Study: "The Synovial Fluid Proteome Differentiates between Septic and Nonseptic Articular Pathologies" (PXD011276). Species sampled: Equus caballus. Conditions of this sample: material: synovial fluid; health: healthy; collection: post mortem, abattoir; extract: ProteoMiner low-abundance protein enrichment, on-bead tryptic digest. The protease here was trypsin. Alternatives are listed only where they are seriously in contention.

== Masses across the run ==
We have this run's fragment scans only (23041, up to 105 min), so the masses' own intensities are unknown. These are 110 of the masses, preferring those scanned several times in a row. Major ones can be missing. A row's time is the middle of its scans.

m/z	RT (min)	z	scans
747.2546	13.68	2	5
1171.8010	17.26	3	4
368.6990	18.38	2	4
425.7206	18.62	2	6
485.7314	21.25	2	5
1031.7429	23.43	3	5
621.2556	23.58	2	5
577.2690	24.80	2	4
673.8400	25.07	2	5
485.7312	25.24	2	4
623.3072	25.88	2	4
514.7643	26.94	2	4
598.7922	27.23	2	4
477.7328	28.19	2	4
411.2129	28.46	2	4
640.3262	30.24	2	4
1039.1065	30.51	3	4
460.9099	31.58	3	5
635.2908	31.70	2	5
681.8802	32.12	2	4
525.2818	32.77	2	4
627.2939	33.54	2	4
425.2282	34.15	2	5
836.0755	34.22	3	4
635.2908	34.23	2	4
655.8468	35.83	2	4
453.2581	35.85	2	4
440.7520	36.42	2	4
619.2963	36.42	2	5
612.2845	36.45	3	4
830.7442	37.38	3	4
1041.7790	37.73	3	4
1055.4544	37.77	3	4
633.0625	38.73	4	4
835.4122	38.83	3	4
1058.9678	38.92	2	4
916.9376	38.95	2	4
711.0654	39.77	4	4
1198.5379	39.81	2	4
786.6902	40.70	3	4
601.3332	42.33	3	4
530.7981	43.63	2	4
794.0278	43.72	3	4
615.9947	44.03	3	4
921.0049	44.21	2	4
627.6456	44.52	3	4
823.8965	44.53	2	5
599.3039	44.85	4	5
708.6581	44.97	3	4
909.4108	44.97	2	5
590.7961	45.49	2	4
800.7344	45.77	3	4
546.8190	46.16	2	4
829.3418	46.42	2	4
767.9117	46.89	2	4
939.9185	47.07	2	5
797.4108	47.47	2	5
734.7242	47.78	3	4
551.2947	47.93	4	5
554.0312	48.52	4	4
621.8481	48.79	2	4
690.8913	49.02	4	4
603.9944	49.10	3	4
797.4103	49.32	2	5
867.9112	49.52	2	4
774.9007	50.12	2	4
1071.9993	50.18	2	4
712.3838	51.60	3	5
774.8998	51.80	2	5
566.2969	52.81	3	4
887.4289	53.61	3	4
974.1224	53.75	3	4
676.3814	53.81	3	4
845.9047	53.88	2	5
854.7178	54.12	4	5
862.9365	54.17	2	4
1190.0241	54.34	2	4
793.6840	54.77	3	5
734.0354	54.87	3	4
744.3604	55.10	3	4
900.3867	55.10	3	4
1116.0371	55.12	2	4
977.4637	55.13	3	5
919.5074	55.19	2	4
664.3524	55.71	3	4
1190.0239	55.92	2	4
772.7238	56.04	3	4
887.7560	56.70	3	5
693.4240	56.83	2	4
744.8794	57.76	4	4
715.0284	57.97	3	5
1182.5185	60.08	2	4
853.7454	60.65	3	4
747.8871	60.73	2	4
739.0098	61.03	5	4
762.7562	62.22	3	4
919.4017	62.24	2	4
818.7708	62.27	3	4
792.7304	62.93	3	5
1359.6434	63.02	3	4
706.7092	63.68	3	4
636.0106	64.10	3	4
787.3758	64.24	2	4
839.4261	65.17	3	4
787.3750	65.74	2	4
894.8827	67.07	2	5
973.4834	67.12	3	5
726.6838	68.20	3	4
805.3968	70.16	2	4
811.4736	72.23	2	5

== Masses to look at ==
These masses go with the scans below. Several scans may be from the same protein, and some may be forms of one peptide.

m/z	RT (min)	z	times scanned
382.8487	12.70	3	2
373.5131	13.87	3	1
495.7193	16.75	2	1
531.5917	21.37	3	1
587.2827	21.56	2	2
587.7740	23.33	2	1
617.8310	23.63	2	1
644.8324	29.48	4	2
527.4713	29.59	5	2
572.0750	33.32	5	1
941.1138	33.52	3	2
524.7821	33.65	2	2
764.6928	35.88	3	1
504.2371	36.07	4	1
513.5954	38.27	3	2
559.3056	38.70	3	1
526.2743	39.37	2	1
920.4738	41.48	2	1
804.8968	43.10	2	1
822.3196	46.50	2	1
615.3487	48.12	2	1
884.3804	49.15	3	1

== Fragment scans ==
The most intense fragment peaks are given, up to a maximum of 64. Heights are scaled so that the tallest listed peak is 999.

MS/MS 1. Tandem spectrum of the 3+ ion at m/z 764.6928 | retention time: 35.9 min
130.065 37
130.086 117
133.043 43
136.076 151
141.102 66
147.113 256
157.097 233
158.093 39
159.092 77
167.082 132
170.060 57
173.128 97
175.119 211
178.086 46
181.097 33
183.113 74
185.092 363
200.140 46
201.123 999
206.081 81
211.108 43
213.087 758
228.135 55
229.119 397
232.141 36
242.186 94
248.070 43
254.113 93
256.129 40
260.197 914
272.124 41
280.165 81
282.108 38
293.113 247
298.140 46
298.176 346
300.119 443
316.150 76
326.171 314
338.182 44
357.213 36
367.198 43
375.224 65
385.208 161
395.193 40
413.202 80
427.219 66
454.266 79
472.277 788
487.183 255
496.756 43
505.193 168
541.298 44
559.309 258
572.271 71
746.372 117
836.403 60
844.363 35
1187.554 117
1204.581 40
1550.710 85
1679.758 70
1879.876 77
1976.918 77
Ion assignments: y1 +R 175.12, y2 +G 232.14, y7 836.40, y8++ +R 496.76, y10 +PD 1204.58, y13 +SC[Carbamidomethyl]V 1550.71, y14 +E 1679.76, y16 +SL 1879.88, y17 +P 1976.92, b2 +N[Deamidated]L 229.12, b3 +S 316.15, b4 +P 413.20, y1-NH3 158.09, y10-NH3 1187.55, b2-H2O 211.11, b3-H2O 298.14, b4-H2O 395.19, a2 201.12, a4 385.21, internal SPS-H2O 254.11, internal SPS 272.12, internal LSP-H2O 280.17, internal LSP 298.18, internal PSLE 427.22, immonium C(cam) 133.04, immonium Y 136.08
Suggested sequence: N[Deamidated]LSPSLESC[Carbamidomethyl]VPDRGQQYQGR - 95%
Protein: Prothrombin (F2, F7BFJ1)

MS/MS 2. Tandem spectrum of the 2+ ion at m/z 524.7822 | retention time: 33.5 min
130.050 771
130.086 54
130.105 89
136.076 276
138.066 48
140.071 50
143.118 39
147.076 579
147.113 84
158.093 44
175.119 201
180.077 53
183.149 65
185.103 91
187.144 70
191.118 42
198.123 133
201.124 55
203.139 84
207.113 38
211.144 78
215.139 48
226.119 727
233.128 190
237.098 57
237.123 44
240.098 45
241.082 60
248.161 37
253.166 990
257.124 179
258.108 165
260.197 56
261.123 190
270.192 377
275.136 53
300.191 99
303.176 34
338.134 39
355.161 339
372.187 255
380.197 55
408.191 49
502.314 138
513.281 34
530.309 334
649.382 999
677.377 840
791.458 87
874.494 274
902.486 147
Ion assignments: y1 +Q 147.08, y2 +Q 275.14, y3 +P 372.19, b2 +IR 270.19, b4 +PY 530.31, b5 +F 677.38, b7 +PQ 902.49, y1-NH3 130.05, y2-H2O 257.12, y2-NH3 258.11, y3-NH3 355.16, b2-NH3 253.17, b4-NH3 513.28, a4 502.31, a5 649.38, a7 874.49, internal PQ-CO 198.12, internal PQ 226.12, internal PY-CO 233.13, internal PY 261.12, internal PYF 408.19, immonium Y 136.08
Suggested sequence: IRPYFPQQ - 99%
Protein: Fibrinogen beta chain (FGB, F6PH38)

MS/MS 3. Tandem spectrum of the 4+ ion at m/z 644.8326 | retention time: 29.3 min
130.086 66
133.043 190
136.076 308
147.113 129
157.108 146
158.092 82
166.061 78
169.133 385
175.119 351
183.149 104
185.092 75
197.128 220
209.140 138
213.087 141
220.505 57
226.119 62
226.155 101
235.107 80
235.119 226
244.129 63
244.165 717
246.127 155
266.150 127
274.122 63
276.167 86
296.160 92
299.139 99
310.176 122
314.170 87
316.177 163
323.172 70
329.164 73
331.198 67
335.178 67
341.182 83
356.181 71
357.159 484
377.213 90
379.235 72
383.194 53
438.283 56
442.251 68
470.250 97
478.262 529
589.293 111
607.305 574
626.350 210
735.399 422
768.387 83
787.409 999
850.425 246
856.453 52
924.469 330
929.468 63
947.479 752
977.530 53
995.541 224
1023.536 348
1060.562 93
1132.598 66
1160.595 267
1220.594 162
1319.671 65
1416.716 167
Ion assignments: y1 +R 175.12, y2 +T 276.17, y3 +T 377.21, y4 +T 478.26, y5 +E 607.31, y6 +K 735.40, y7 +D 850.43, y8 +P 947.48, y9 +L 1060.56, y10 +C[Carbamidomethyl] 1220.59, y11 +V 1319.67, y12 +P 1416.72, b4 438.28, b7 +FSD 787.41, b8 +H 924.47, b9 +V 1023.54, b10 +H 1160.60, y1-H2O 157.11, y1-NH3 158.09, y5-H2O 589.29, y8-H2O 929.47, y13-H2O++ 768.39, a9 995.54, a10 1132.60, internal PV-CO 169.13, internal PD-CO 185.09, internal PV 197.13, internal PD 213.09, internal FS 235.11, internal HP 235.12, internal DK 244.13, internal C[Carbamidomethyl]L-CO 246.13, internal C[Carbamidomethyl]L 274.12, internal PDK 341.18, internal PVC[Carbamidomethyl] 357.16, immonium C(cam) 133.04
Suggested sequence: RPIAFSDHVHPVC[Carbamidomethyl]LPDKETTTR - 99%
Protein: Prothrombin (F2, F7BFJ1)

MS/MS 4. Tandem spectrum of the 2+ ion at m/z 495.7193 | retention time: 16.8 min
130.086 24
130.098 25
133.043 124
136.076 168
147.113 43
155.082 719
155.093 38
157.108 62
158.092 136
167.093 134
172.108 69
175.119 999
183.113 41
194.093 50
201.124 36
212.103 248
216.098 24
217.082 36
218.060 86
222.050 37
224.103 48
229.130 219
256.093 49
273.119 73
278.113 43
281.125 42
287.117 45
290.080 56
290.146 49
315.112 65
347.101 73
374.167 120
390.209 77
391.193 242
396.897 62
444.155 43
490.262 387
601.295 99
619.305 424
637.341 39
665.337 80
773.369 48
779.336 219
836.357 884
Ion assignments: y1 +R 175.12, y2 +D 290.15, y3 +T 391.19, y4 +V 490.26, y5 +E 619.31, y6 +C[Carbamidomethyl] 779.34, y7 +G 836.36, b2 +GP 155.08, b3 +G 212.10, y1-H2O 157.11, y1-NH3 158.09, y2-NH3 273.12, y3-NH3 374.17, y5-H2O 601.30, b3-H2O 194.09, internal VT-H2O 183.11, internal VT 201.12, internal TD 217.08, internal GC[Carbamidomethyl] 218.06, internal C[Carbamidomethyl]E 290.08, internal PGC[Carbamidomethyl] 315.11, internal GC[Carbamidomethyl]E 347.10, internal PGC[Carbamidomethyl]E 444.16, immonium C(cam) 133.04
Suggested sequence: GPGC[Carbamidomethyl]EVTDR - 99%
Protein: Complement component C8 beta chain (C8B, A0A3Q2LBD1)

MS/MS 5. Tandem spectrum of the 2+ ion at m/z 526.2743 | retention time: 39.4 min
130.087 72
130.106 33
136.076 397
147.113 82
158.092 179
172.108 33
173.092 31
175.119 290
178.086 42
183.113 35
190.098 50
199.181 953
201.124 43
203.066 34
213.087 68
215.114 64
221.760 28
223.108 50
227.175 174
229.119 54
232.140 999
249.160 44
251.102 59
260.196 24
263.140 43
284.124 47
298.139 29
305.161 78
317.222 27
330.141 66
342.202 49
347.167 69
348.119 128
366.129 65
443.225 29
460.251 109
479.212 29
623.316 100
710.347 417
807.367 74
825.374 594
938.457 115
Ion assignments: y1 +R 175.12, y2 +G 232.14, y3 +D 347.17, y4 +I 460.25, y5 +Y 623.32, y6 +S 710.35, y7 +D 825.37, y8 +L 938.46, b2 +LL 227.18, b3 +D 342.20, y1-NH3 158.09, y2-NH3 215.11, y3-NH3 330.14, y4-NH3 443.23, y7-H2O 807.37, a2 199.18, internal LD-CO 201.12, internal DS 203.07, internal SY-CO 223.11, internal LD 229.12, internal SY 251.10, internal DSY-H2O 348.12, internal DSY 366.13, internal LDSY 479.21, immonium Y 136.08
Suggested sequence: LLDSYIDGR - 99%
Protein: Prothrombin (F2, F7BFJ1)

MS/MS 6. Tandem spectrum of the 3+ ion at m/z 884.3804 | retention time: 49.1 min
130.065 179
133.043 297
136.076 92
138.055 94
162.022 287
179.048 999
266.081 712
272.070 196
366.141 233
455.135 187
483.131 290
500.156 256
Ion assignments: y1 +C[Carbamidomethyl] 179.05, y2 +S 266.08, b2 +[Gln->pyro-Glu]-QC[Carbamidomethyl] 272.07, b4 +NN 500.16, b4-NH3 483.13, immonium C(cam) 133.04
Suggested sequence: [Gln->pyro-Glu]-QC[Carbamidomethyl]NNPPPQNGGRPC[Carbamidomethyl]WGPAAETLSC[Carbamidomethyl] - 60%
Protein: Complement component C8 beta chain (C8B, A0A3Q2LBD1), if the peptide is right

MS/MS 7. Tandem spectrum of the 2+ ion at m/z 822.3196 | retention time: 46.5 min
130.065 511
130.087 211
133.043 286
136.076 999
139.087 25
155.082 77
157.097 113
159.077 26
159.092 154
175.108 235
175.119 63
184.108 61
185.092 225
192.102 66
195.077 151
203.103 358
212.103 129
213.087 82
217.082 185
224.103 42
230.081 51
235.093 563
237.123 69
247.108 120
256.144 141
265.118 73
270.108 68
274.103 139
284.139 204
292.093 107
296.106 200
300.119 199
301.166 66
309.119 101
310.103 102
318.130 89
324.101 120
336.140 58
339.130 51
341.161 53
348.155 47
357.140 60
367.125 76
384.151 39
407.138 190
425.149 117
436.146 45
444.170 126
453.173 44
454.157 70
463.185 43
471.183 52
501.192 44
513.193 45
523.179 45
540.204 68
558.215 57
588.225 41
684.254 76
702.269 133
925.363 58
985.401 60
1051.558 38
Ion assignments: y2 +TD 235.09, y3 +T 336.14, b2 +NP 212.10, b4 +DG 384.15, b5 +S 471.18, b6 +S 558.22, b8 +SG 702.27, b10 +PW 985.40, y2-H2O 217.08, y3-H2O 318.13, b2-NH3 195.08, b3-H2O 309.12, b3-NH3 310.10, b4-NH3 367.13, b5-H2O 453.17, b5-NH3 454.16, b6-H2O 540.20, b8-H2O 684.25, a2 184.11, internal GP 155.08, internal TT-CO 175.11, internal PD-CO 185.09, internal TT 203.10, internal PD 213.09, internal YT-CO 237.12, internal YT-H2O 247.11, internal PW-CO 256.14, internal YT 265.12, internal PDG 270.11, internal PW 284.14, internal C[Carbamidomethyl]Y-CO 296.11, internal C[Carbamidomethyl]Y 324.10, internal GPW 341.16, internal PDGS 357.14, internal C[Carbamidomethyl]YT-H2O 407.14, internal C[Carbamidomethyl]YT 425.15, internal PWC[Carbamidomethyl] 444.17, internal GPWC[Carbamidomethyl] 501.19, immonium C(cam) 133.04, immonium Y 136.08, immonium W 159.09
Suggested sequence: NPDGSSSGPWC[Carbamidomethyl]YTTD - 99%
Protein: Prothrombin (F2, F7BFJ1)

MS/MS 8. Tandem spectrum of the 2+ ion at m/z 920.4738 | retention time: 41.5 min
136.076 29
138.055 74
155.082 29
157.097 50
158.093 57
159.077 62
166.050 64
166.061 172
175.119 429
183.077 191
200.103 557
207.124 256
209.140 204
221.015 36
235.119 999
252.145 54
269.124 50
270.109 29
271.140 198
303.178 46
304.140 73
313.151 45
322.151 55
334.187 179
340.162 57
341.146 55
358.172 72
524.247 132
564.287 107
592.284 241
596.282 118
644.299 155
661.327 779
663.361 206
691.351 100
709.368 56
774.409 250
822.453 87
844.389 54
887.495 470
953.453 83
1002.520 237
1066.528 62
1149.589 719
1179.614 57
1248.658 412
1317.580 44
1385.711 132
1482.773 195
Ion assignments: y1 +R 175.12, y2 +Q 303.18, y6 661.33, y7 +L 774.41, y8 +L 887.50, y9 +D 1002.52, y10 +F 1149.59, y11 +V 1248.66, y12 +H 1385.71, y13 +P 1482.77, b2 +AQ 200.10, b3 +A 271.14, b4 +S 358.17, b6 +PH 592.28, b7 +V 691.35, b9 +FD 953.45, b10 +L 1066.53, b11 +L 1179.61, y1-NH3 158.09, y6-NH3 644.30, b2-NH3 183.08, b4-H2O 340.16, b4-NH3 341.15, a6 564.29, a7 663.36, internal AS 159.08, internal PH-CO 207.12, internal PH 235.12, internal SPH-H2O 304.14, internal SPH 322.15, internal PHV 334.19, internal PHVFD 596.28, internal PHVFDL 709.37
Suggested sequence: AQASPHVFDLLPSSSQR - 99%
Protein: Thrombospondin-4 (THBS4, F7E0P3)

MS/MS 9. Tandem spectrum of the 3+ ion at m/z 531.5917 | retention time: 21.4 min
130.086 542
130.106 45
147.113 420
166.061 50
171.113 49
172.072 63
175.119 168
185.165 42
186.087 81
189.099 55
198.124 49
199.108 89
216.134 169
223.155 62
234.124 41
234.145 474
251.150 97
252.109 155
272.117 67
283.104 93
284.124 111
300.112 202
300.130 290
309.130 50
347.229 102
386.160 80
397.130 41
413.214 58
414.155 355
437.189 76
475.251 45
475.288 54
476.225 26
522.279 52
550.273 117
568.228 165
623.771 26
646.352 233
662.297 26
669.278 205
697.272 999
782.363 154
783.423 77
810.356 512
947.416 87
Ion assignments: y1 +K 147.11, y2 +S 234.15, y3 +I 347.23, y4 +Q 475.29, y6 +NG 646.35, b2 +C[Pyro-carbamidomethyl]R 300.11, b3 +N 414.16, b5 +PG 568.23, b6 +E 697.27, b7 +L 810.36, b8 +H 947.42, b11++ +NGQ 623.77, y1-NH3 130.09, y2-H2O 216.13, b3-NH3 397.13, a2 272.12, a3 386.16, a6 669.28, a7 782.36, internal NG 172.07, internal GQ 186.09, internal LH-CO 223.16, internal LH 251.15, internal HN 252.11, internal PGE 284.12, internal NGQ 300.13, internal HNG 309.13, internal NGQI 413.21, internal HNGQ 437.19
Suggested sequence: C[Pyro-carbamidomethyl]RNPGELHNGQISK - 75%
Protein: Complement component 4 binding protein alpha (C4BPA, A0A3Q2HVB6), if the peptide is right

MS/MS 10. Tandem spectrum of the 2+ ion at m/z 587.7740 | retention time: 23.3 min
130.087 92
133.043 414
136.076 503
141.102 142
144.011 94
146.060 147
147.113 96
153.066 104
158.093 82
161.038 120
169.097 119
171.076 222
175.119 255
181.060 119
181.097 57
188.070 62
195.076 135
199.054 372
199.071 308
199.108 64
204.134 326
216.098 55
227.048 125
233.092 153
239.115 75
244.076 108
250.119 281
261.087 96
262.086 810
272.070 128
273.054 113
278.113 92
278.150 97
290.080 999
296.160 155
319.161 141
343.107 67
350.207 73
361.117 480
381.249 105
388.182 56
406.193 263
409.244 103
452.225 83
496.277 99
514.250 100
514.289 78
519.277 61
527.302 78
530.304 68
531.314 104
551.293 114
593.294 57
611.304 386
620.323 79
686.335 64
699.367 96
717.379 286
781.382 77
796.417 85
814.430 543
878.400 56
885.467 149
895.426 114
Ion assignments: y1 +K 147.11, y2 +G 204.13, y3 +N[Deamidated] 319.16, y4 +S 406.19, y5 +I 519.28, y6 +T 620.32, y7 +P 717.38, y8 +P 814.43, y9 +A 885.47, b2 +C[Carbamidomethyl]E 290.08, b3 +A 361.12, y1-NH3 130.09, y4-H2O 388.18, y7-H2O 699.37, y8-H2O 796.42, b2-H2O 272.07, b3-H2O 343.11, a1 133.04, a2 262.09, internal AP-CO 141.10, internal AP 169.10, internal PT-H2O 181.10, internal PT 199.11, internal PPT-H2O 278.15, internal PPT 296.16, internal PPTI 409.24, internal PPTIS 496.28, internal PTISN[Deamidated] 514.25, internal PPTISN[Deamidated] 611.30
Suggested sequence: C[Carbamidomethyl]EAPPTISN[Deamidated]GK - 99%
Protein: Complement component 4 binding protein alpha (C4BPA, A0A3Q2HVB6)

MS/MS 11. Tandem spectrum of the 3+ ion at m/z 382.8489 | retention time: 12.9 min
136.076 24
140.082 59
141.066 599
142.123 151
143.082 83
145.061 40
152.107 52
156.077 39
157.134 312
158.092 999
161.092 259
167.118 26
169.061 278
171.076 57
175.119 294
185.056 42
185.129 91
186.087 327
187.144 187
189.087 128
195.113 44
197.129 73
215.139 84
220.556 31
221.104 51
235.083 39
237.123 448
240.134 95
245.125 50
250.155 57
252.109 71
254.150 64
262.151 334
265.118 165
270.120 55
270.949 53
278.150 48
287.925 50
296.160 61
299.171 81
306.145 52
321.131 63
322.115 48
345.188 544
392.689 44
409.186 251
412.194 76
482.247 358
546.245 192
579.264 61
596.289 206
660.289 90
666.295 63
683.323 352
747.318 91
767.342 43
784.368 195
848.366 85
Ion assignments: y1 +R 175.12, y2 +S 262.15, y3 +M[Oxidation] 409.19, y4 +H 546.25, y5 +N 660.29, y6 +S 747.32, y7 +T 848.37, b2 +NA 186.09, b3 +I 299.17, y2-NH3 245.13, y3-CH4SO 345.19, y4-CH4SO 482.25, y5-CH4SO 596.29, y6-CH4SO 683.32, y7-CH4SO 784.37, b2-NH3 169.06, a2 158.09
Suggested sequence: NAITSNHM[Oxidation]SR - 99%
Protein: Complement factor H (CFH, F6ZQ77)

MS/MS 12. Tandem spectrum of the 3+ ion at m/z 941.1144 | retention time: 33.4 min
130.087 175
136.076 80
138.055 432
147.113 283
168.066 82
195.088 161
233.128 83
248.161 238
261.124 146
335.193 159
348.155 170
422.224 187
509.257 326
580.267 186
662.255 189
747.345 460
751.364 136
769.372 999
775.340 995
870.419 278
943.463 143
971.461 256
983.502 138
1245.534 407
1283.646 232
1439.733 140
Ion assignments: y1 +K 147.11, y2 +T 248.16, y3 +S 335.19, y4 +S 422.22, y5 +S 509.26, y7 +PY 769.37, y8 +T 870.42, y9 +L 983.50, y12 +TAQ 1283.65, y14 +GV 1439.73, b5 662.26, b6 +I 775.34, b8 +PV 971.46, b11 +C[Carbamidomethyl]GG 1245.53, y1-NH3 130.09, y7-H2O 751.36, a6 747.35, a8 943.46, internal GH 195.09, internal PY-CO 233.13, internal PY 261.12, internal PYS 348.16, immonium Y 136.08
Suggested sequence: REEC[Carbamidomethyl]SIPVC[Carbamidomethyl]GGHGVTAQLTPYSSSTK - 99%
Protein: Prothrombin (F2, F7BFJ1)

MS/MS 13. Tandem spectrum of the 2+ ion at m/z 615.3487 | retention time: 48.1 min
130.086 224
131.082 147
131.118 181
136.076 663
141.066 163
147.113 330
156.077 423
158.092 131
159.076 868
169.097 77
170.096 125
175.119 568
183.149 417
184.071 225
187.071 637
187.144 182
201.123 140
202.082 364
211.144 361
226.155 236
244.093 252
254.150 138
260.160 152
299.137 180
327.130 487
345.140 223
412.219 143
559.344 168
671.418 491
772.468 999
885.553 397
Ion assignments: y1 +R 175.12, y6 671.42, y7 +T 772.47, y8 +I 885.55, b2 +DA 187.07, b3 +G 244.09, b4 +T 345.14, y1-NH3 158.09, b4-H2O 327.13, a2 159.08
Suggested sequence: DAGTITGLNVLR - 95%
Protein: a variant or close relative of Heat shock cognate 71 kDa protein (HSPA8, A2Q0Z1)

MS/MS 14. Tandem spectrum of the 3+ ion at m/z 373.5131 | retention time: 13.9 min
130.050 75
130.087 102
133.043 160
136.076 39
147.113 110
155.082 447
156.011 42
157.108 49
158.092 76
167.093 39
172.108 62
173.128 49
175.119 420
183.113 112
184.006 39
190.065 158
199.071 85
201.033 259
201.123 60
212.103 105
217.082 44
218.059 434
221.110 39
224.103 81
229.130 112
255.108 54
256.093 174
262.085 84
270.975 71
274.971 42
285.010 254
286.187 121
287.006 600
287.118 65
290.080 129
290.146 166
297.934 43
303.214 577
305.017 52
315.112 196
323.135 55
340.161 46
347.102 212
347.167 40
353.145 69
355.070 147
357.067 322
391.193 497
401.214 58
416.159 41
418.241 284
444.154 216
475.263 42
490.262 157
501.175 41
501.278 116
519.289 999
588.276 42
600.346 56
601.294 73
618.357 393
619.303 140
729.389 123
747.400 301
Relative to scan 4, the neutral mass is about 128.09 Da heavier. The peaks in common include scan 4's b2 and b3. Shifted by that mass: that scan's y1 to 303.21 (y2 here), y2 to 418.24 (y3 here), y3 to 519.29 (y4 here), y4 to 618.36 (y5 here), y5 to 747.40 (y6 here).
Ion assignments: y1 +K 147.11, y2 +R 303.21, y3 +D 418.24, y4 +T 519.29, y5 +V 618.36, y6 +E 747.40, b2 +GP 155.08, b3 +G 212.10, b5 +C[Carbamidomethyl]E 501.18, y1-NH3 130.09, y2-NH3 286.19, y3-NH3 401.21, y4-H2O 501.28, y5-H2O 600.35, y6-H2O 729.39, internal PGC[Carbamidomethyl] 315.11, internal GC[Carbamidomethyl]E 347.10, internal PGC[Carbamidomethyl]E 444.15, immonium C(cam) 133.04
Suggested sequence: GPGC[Carbamidomethyl]EVTDRK - 99%
Protein: Complement component C8 beta chain (C8B, A0A3Q2LBD1)

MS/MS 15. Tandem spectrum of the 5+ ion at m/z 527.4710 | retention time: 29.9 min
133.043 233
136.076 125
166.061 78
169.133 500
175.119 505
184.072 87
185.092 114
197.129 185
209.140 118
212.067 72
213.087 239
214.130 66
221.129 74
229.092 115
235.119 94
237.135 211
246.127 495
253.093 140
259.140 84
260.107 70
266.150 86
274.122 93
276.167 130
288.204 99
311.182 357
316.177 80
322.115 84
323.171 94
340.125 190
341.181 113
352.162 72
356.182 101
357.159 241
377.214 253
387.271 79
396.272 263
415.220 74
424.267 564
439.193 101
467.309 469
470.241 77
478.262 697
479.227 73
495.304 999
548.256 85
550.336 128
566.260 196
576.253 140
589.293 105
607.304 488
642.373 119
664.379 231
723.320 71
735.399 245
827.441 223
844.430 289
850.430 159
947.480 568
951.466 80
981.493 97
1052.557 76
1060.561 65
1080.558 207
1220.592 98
Against scan 3, this peptide measures about 57.02 Da heavier. Recurring here: that scan's y3, y4, y5, y6, y7, y8, y9 and y10. Moved by the same mass: that scan's b4 to 495.30, b7 to 844.43, b8 to 981.49, b9 to 1080.56.
Ion assignments: y1 +R 175.12, y2 +T 276.17, y3 +T 377.21, y4 +T 478.26, y5 +E 607.30, y6 +K 735.40, y7 +D 850.43, y8 +P 947.48, y9 +L 1060.56, y10 +C[Carbamidomethyl] 1220.59, b1 +[Carbamidomethyl]-R 214.13, b2 +P 311.18, b3 +I 424.27, b4 +A 495.30, b5 +F 642.37, b7 +SD 844.43, b8 +H 981.49, b9 +V 1080.56, y2-NH3 259.14, y5-H2O 589.29, a3 396.27, a4 467.31, a9 1052.56, internal PV-CO 169.13, internal PD-CO 185.09, internal PV 197.13, internal HV-CO 209.14, internal PD 213.09, internal HP 235.12, internal HV 237.14, internal C[Carbamidomethyl]L-CO 246.13, internal DH 253.09, internal VC[Carbamidomethyl] 260.11, internal C[Carbamidomethyl]L 274.12, internal SDH-H2O 322.12, internal SDH 340.13, internal PDK 341.18, internal DHV 352.16, internal PVC[Carbamidomethyl] 357.16, internal SDHV 439.19, internal PVC[Carbamidomethyl]L 470.24, immonium C(cam) 133.04
Suggested sequence: [Carbamidomethyl]-RPIAFSDHVHPVC[Carbamidomethyl]LPDKETTTR - 90%
Protein: Prothrombin (F2, F7BFJ1)

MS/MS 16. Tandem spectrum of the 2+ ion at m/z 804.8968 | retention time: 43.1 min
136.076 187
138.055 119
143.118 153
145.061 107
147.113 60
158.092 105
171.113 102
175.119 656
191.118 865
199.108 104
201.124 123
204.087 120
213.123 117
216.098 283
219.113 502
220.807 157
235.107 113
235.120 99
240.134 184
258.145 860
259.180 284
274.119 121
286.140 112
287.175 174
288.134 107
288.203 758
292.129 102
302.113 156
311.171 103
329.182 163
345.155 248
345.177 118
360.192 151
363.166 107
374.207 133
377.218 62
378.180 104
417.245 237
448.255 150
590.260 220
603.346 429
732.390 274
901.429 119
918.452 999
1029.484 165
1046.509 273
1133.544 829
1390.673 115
Ion assignments: y1 +R 175.12, y2 +L 288.20, y3 +E 417.25, y5 +SV 603.35, y6 +E 732.39, y8 +N[Deamidated]A 918.45, y9 +Q 1046.51, y10 +S 1133.54, y13 +SGL 1390.67, b2 +AF 219.11, b4 +SG 363.17, y1-NH3 158.09, y8-NH3 901.43, y9-NH3 1029.48, b3-H2O 288.13, b4-H2O 345.16, a2 191.12, internal GL-CO 143.12, internal SG 145.06, internal GL 171.11, internal LS 201.12, internal SQ 216.10, internal FS 235.11, internal SGL-H2O 240.13, internal SGL 258.15, internal FSG-H2O 274.12, internal FSG 292.13, internal LSQ-H2O 311.17, internal LSQ 329.18, internal SGLS 345.18
Suggested sequence: AFSGLSQN[Deamidated]AESVELR - 85%
Protein: Thrombospondin-4 (THBS4, F7E0P3)

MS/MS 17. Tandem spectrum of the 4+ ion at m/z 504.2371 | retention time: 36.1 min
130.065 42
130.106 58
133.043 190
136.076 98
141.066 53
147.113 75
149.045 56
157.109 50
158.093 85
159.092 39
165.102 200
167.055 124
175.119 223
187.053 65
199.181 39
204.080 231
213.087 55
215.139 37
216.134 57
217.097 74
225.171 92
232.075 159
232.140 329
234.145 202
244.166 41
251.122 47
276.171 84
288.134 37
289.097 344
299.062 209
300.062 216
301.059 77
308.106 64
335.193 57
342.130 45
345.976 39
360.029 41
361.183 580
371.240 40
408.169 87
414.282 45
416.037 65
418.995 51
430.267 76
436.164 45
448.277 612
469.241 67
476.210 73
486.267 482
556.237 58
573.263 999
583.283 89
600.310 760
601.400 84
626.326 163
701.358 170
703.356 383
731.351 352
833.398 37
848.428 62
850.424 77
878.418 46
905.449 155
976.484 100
Ion assignments: y1 +R 175.12, y2 +G 232.14, y3 +E 361.18, y4 +D 476.21, y5 +P 573.26, y6 +K 701.36, y7 +F 848.43, y8 +G 905.45, y9 +A 976.48, b3 +RIT 371.24, b4 +D 486.27, b5 +N 600.31, b6 +M 731.35, b7 +F 878.42, y1-H2O 157.11, y1-NH3 158.09, y5-NH3 556.24, b4-NH3 469.24, b5-NH3 583.28, a6 703.36, a7 850.42, internal C[Carbamidomethyl]A-CO 204.08, internal PD 213.09, internal IT 215.14, internal C[Carbamidomethyl]A 232.08, internal FK 276.17, internal C[Carbamidomethyl]AG 289.10, internal FC[Carbamidomethyl] 308.11, internal PDE 342.13, internal FC[Carbamidomethyl]AG 436.16, immonium C(cam) 133.04
Suggested sequence: RITDNMFC[Carbamidomethyl]AGFKPDEGR - 99%
Protein: Prothrombin (F2, F7BFJ1)

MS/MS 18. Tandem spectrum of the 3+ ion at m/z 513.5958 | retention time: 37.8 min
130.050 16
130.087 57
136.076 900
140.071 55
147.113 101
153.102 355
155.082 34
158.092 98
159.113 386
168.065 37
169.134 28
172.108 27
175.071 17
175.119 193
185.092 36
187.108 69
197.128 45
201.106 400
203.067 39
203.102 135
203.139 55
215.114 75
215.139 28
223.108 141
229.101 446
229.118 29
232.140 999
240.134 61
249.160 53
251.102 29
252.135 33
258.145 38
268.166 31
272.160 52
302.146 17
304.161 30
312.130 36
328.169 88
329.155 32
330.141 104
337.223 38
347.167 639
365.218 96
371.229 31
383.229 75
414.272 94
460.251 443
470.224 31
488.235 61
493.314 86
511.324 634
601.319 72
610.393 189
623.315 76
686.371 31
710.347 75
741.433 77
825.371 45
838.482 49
Against scan 5, the neutral mass is about 487.23 Da heavier. Recurring here: scan 5's y1, y2, y3, y4, y5, y6 and y7.
Ion assignments: y1 +R 175.12, y2 +G 232.14, y3 +D 347.17, y4 +I 460.25, y5 +Y 623.32, y6 +S 710.35, y7 +D 825.37, b4 488.24, b5 +L 601.32, y1-NH3 158.09, y2-NH3 215.11, y3-H2O 329.16, y3-NH3 330.14, b4-H2O 470.22, a2 203.10, internal DS-CO 175.07, internal DS 203.07, internal SY-CO 223.11, internal LD 229.12, internal EK-H2O 240.13, internal SY 251.10, internal EK 258.15, internal KEL 371.23, immonium Y 136.08
Suggested sequence: TEKELLDSYIDGR - 99%
Protein: Prothrombin (F2, F7BFJ1)
Further peaks fit a co-eluting peptide: SVPMVPPGIK (2+), giving y1 147.11, b2 187.11, y4 414.27, y5 511.32, y6 610.39, y7 741.43, y8 838.48

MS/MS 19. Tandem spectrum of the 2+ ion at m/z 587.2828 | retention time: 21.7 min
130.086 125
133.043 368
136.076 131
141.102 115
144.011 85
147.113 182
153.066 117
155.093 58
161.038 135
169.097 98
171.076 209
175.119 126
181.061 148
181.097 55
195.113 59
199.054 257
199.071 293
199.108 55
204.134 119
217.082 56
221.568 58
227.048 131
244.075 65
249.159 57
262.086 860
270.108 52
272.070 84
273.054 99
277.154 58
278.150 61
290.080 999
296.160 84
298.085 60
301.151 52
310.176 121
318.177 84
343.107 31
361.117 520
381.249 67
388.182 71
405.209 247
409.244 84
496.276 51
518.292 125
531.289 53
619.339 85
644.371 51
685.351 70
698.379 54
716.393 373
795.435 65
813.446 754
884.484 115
Against scan 10, this peptide measures about 0.98 Da lighter. Shared peaks include that scan's b2, b3, y1 and y2. Shifted by that mass: that scan's y3 to 318.18, y4 to 405.21, y5 to 518.29, y6 to 619.34, y7 to 716.39.
Ion assignments: y1 +K 147.11, y2 +G 204.13, y3 +N 318.18, y4 +S 405.21, y5 +I 518.29, y6 +T 619.34, y6++ 310.18, y7 +P 716.39, y8 +P 813.45, y9 +A 884.48, b2 +C[Carbamidomethyl]E 290.08, b3 +A 361.12, y1-NH3 130.09, y3-NH3 301.15, y4-NH3 388.18, y7-H2O 698.38, y8-H2O 795.44, b2-H2O 272.07, b3-H2O 343.11, a1 133.04, a2 262.09, internal AP-CO 141.10, internal AP 169.10, internal PT-H2O 181.10, internal PP 195.11, internal PT 199.11, internal PPT-H2O 278.15, internal PPT 296.16, internal PPTI 409.24, internal PPTIS 496.28
Suggested sequence: C[Carbamidomethyl]EAPPTISNGK - 99%
Protein: Complement component 4 binding protein alpha (C4BPA, A0A3Q2HVB6)

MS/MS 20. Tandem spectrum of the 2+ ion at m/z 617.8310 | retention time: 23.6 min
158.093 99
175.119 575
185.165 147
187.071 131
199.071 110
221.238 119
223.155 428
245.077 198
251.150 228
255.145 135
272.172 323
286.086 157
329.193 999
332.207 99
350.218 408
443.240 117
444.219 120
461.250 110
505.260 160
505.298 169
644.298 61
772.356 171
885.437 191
Ion assignments: y1 +R 175.12, y2 +P 272.17, y3 +G 329.19, y4 +N[Deamidated] 444.22, y6 +AE 644.30, y7 +Q 772.36, y8 +I 885.44, b3 +VIH 350.22, y1-NH3 158.09, y2-NH3 255.15, b3-H2O 332.21, a2 185.17, internal IH-CO 223.16, internal EN[Deamidated] 245.08, internal IH 251.15
Suggested sequence: VIHIQAEN[Deamidated]GPR - 99%
Protein: Hyaluronan and proteoglycan link protein 1 (HAPLN1, Q28381)

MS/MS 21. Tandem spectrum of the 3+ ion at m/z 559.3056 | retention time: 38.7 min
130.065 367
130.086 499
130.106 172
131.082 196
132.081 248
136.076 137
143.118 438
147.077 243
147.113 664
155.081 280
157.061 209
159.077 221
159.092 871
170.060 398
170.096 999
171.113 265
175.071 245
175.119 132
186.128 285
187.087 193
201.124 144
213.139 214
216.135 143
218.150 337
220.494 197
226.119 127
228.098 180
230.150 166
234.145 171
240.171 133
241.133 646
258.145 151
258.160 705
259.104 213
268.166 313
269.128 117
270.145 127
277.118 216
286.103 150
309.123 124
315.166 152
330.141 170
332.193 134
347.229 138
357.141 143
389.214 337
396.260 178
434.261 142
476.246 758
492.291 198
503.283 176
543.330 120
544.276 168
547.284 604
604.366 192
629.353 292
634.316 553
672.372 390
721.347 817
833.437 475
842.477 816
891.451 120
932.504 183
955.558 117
Ion assignments: y1 +K 147.11, y2 +A 218.15, y3 +N 332.19, y4 +G 389.21, y5 +S 476.25, y6 +A 547.28, y7 +S 634.32, y8 +S 721.35, y10 +GI 891.45, b4 396.26, b5 +F 543.33, b6 +E 672.37, b8 +LG 842.48, b9 +I 955.56, y1-NH3 130.09, y2-NH3 201.12, y3-NH3 315.17, internal GIS 258.15, internal SGN 259.10, internal PGI 268.17, internal ASGN 330.14, internal IFEL 503.28, internal PGIFE 544.28
Suggested sequence: KPGIFELGISSASGNAK - 99%
Protein: Complement component C8 beta chain (C8B, A0A3Q2LBD1)

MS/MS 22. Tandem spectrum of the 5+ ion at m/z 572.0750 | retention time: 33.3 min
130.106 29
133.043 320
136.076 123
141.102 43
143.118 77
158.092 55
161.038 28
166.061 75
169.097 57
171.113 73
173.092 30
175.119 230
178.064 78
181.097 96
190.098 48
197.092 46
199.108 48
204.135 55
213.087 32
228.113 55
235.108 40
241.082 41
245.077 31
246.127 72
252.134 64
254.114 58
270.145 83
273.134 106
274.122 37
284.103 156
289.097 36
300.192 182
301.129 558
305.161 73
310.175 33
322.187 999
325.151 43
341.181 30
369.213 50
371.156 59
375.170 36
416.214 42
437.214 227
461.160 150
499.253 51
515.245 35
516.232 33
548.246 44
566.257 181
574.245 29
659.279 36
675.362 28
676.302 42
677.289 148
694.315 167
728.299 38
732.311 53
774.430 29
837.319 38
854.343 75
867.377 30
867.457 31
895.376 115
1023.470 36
Ion assignments: y1 +R 175.12, y2 +F 322.19, y3 +D 437.21, y4 +E 566.26, y5 +Q 694.32, y6 +C[Carbamidomethyl] 854.34, b2 +YH 301.13, b3 +C[Carbamidomethyl] 461.16, b4 +L 574.25, b6 +TG 732.31, b7 +Y 895.38, b8 +K 1023.47, y1-NH3 158.09, y2-NH3 305.16, y4-H2O 548.25, y5-H2O 676.30, y5-NH3 677.29, y6-NH3 837.32, a2 273.13, a7 867.38, internal PA-CO 141.10, internal AV-CO 143.12, internal PA 169.10, internal AV 171.11, internal TA 173.09, internal PT-H2O 181.10, internal PT 199.11, internal ED 245.08, internal C[Carbamidomethyl]L-CO 246.13, internal PTA-H2O 252.13, internal PTA 270.15, internal C[Carbamidomethyl]L 274.12, internal C[Carbamidomethyl]Q 289.10, internal DKP 341.18, internal PTAV 369.21, internal PASD 371.16, internal C[Carbamidomethyl]LT 375.17, internal PASDK 499.25, immonium C(cam) 133.04, immonium Y 136.08
Suggested sequence: YHC[Carbamidomethyl]LTGYKPASDKPTAVIC[Carbamidomethyl]QEDFR - 99%
Protein: Complement component 4 binding protein alpha (C4BPA, A0A3Q2HVB6)

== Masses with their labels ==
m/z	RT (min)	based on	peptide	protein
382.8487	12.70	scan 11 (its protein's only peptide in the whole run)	NAITSNHM[Oxidation]SR	CFH (rests on one peptide)
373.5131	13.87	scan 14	GPGC[Carbamidomethyl]EVTDRK	C8B
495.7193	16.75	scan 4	GPGC[Carbamidomethyl]EVTDR	C8B
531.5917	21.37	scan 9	C[Pyro-carbamidomethyl]RNPGELHNGQISK (uncertain)	C4BPA, if the peptide is right
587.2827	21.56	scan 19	C[Carbamidomethyl]EAPPTISNGK	C4BPA
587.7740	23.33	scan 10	C[Carbamidomethyl]EAPPTISN[Deamidated]GK	C4BPA
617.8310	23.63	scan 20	VIHIQAEN[Deamidated]GPR	HAPLN1
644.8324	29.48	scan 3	RPIAFSDHVHPVC[Carbamidomethyl]LPDKETTTR	Prothrombin (F7BFJ1)
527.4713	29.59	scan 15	[Carbamidomethyl]-RPIAFSDHVHPVC[Carbamidomethyl]LPDKETTTR	Prothrombin (F7BFJ1)
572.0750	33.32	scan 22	YHC[Carbamidomethyl]LTGYKPASDKPTAVIC[Carbamidomethyl]QEDFR	C4BPA
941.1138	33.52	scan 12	REEC[Carbamidomethyl]SIPVC[Carbamidomethyl]GGHGVTAQLTPYSSSTK	Prothrombin (F7BFJ1)
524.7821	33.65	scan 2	IRPYFPQQ	FGB
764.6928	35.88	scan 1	N[Deamidated]LSPSLESC[Carbamidomethyl]VPDRGQQYQGR	Prothrombin (F7BFJ1)
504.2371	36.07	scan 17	RITDNMFC[Carbamidomethyl]AGFKPDEGR	Prothrombin (F7BFJ1)
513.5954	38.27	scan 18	TEKELLDSYIDGR	Prothrombin (F7BFJ1)
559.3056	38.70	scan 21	KPGIFELGISSASGNAK	C8B
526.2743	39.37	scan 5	LLDSYIDGR	Prothrombin (F7BFJ1)
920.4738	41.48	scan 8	AQASPHVFDLLPSSSQR	THBS4
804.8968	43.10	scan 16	AFSGLSQN[Deamidated]AESVELR	THBS4
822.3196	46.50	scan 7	NPDGSSSGPWC[Carbamidomethyl]YTTD	Prothrombin (F7BFJ1)
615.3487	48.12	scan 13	DAGTITGLNVLR	a variant or close relative of HSPA8
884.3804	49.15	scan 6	[Gln->pyro-Glu]-QC[Carbamidomethyl]NNPPPQNGGRPC[Carbamidomethyl]WGPAAETLSC[Carbamidomethyl] (uncertain)	C8B, if the peptide is right

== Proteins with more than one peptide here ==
- Scans 1, 3, 5, 7, 12, 15, 17 and 18: 7 peptides of Prothrombin (F2, F7BFJ1). These scans cover residues 160-174, 179-224, 351-363, 470-491 and 543-559 of its 622 residues.
- Scans 4, 14 and 21: 3 peptides of Complement component C8 beta chain (C8B, A0A3Q2LBD1). These scans cover residues 260-276 and 531-540 of its 590 residues. Scan 6 may belong here too.
- Scans 8 and 16: 2 peptides of Thrombospondin-4 (THBS4, F7E0P3). These scans cover residues 24-40 and 159-173 of its 961 residues.
- Scans 10, 19 and 22: 2 peptides of Complement component 4 binding protein alpha (C4BPA, A0A3Q2HVB6). These scans cover residues 292-302 and 450-473 of its 714 residues. Scan 9 may belong here too.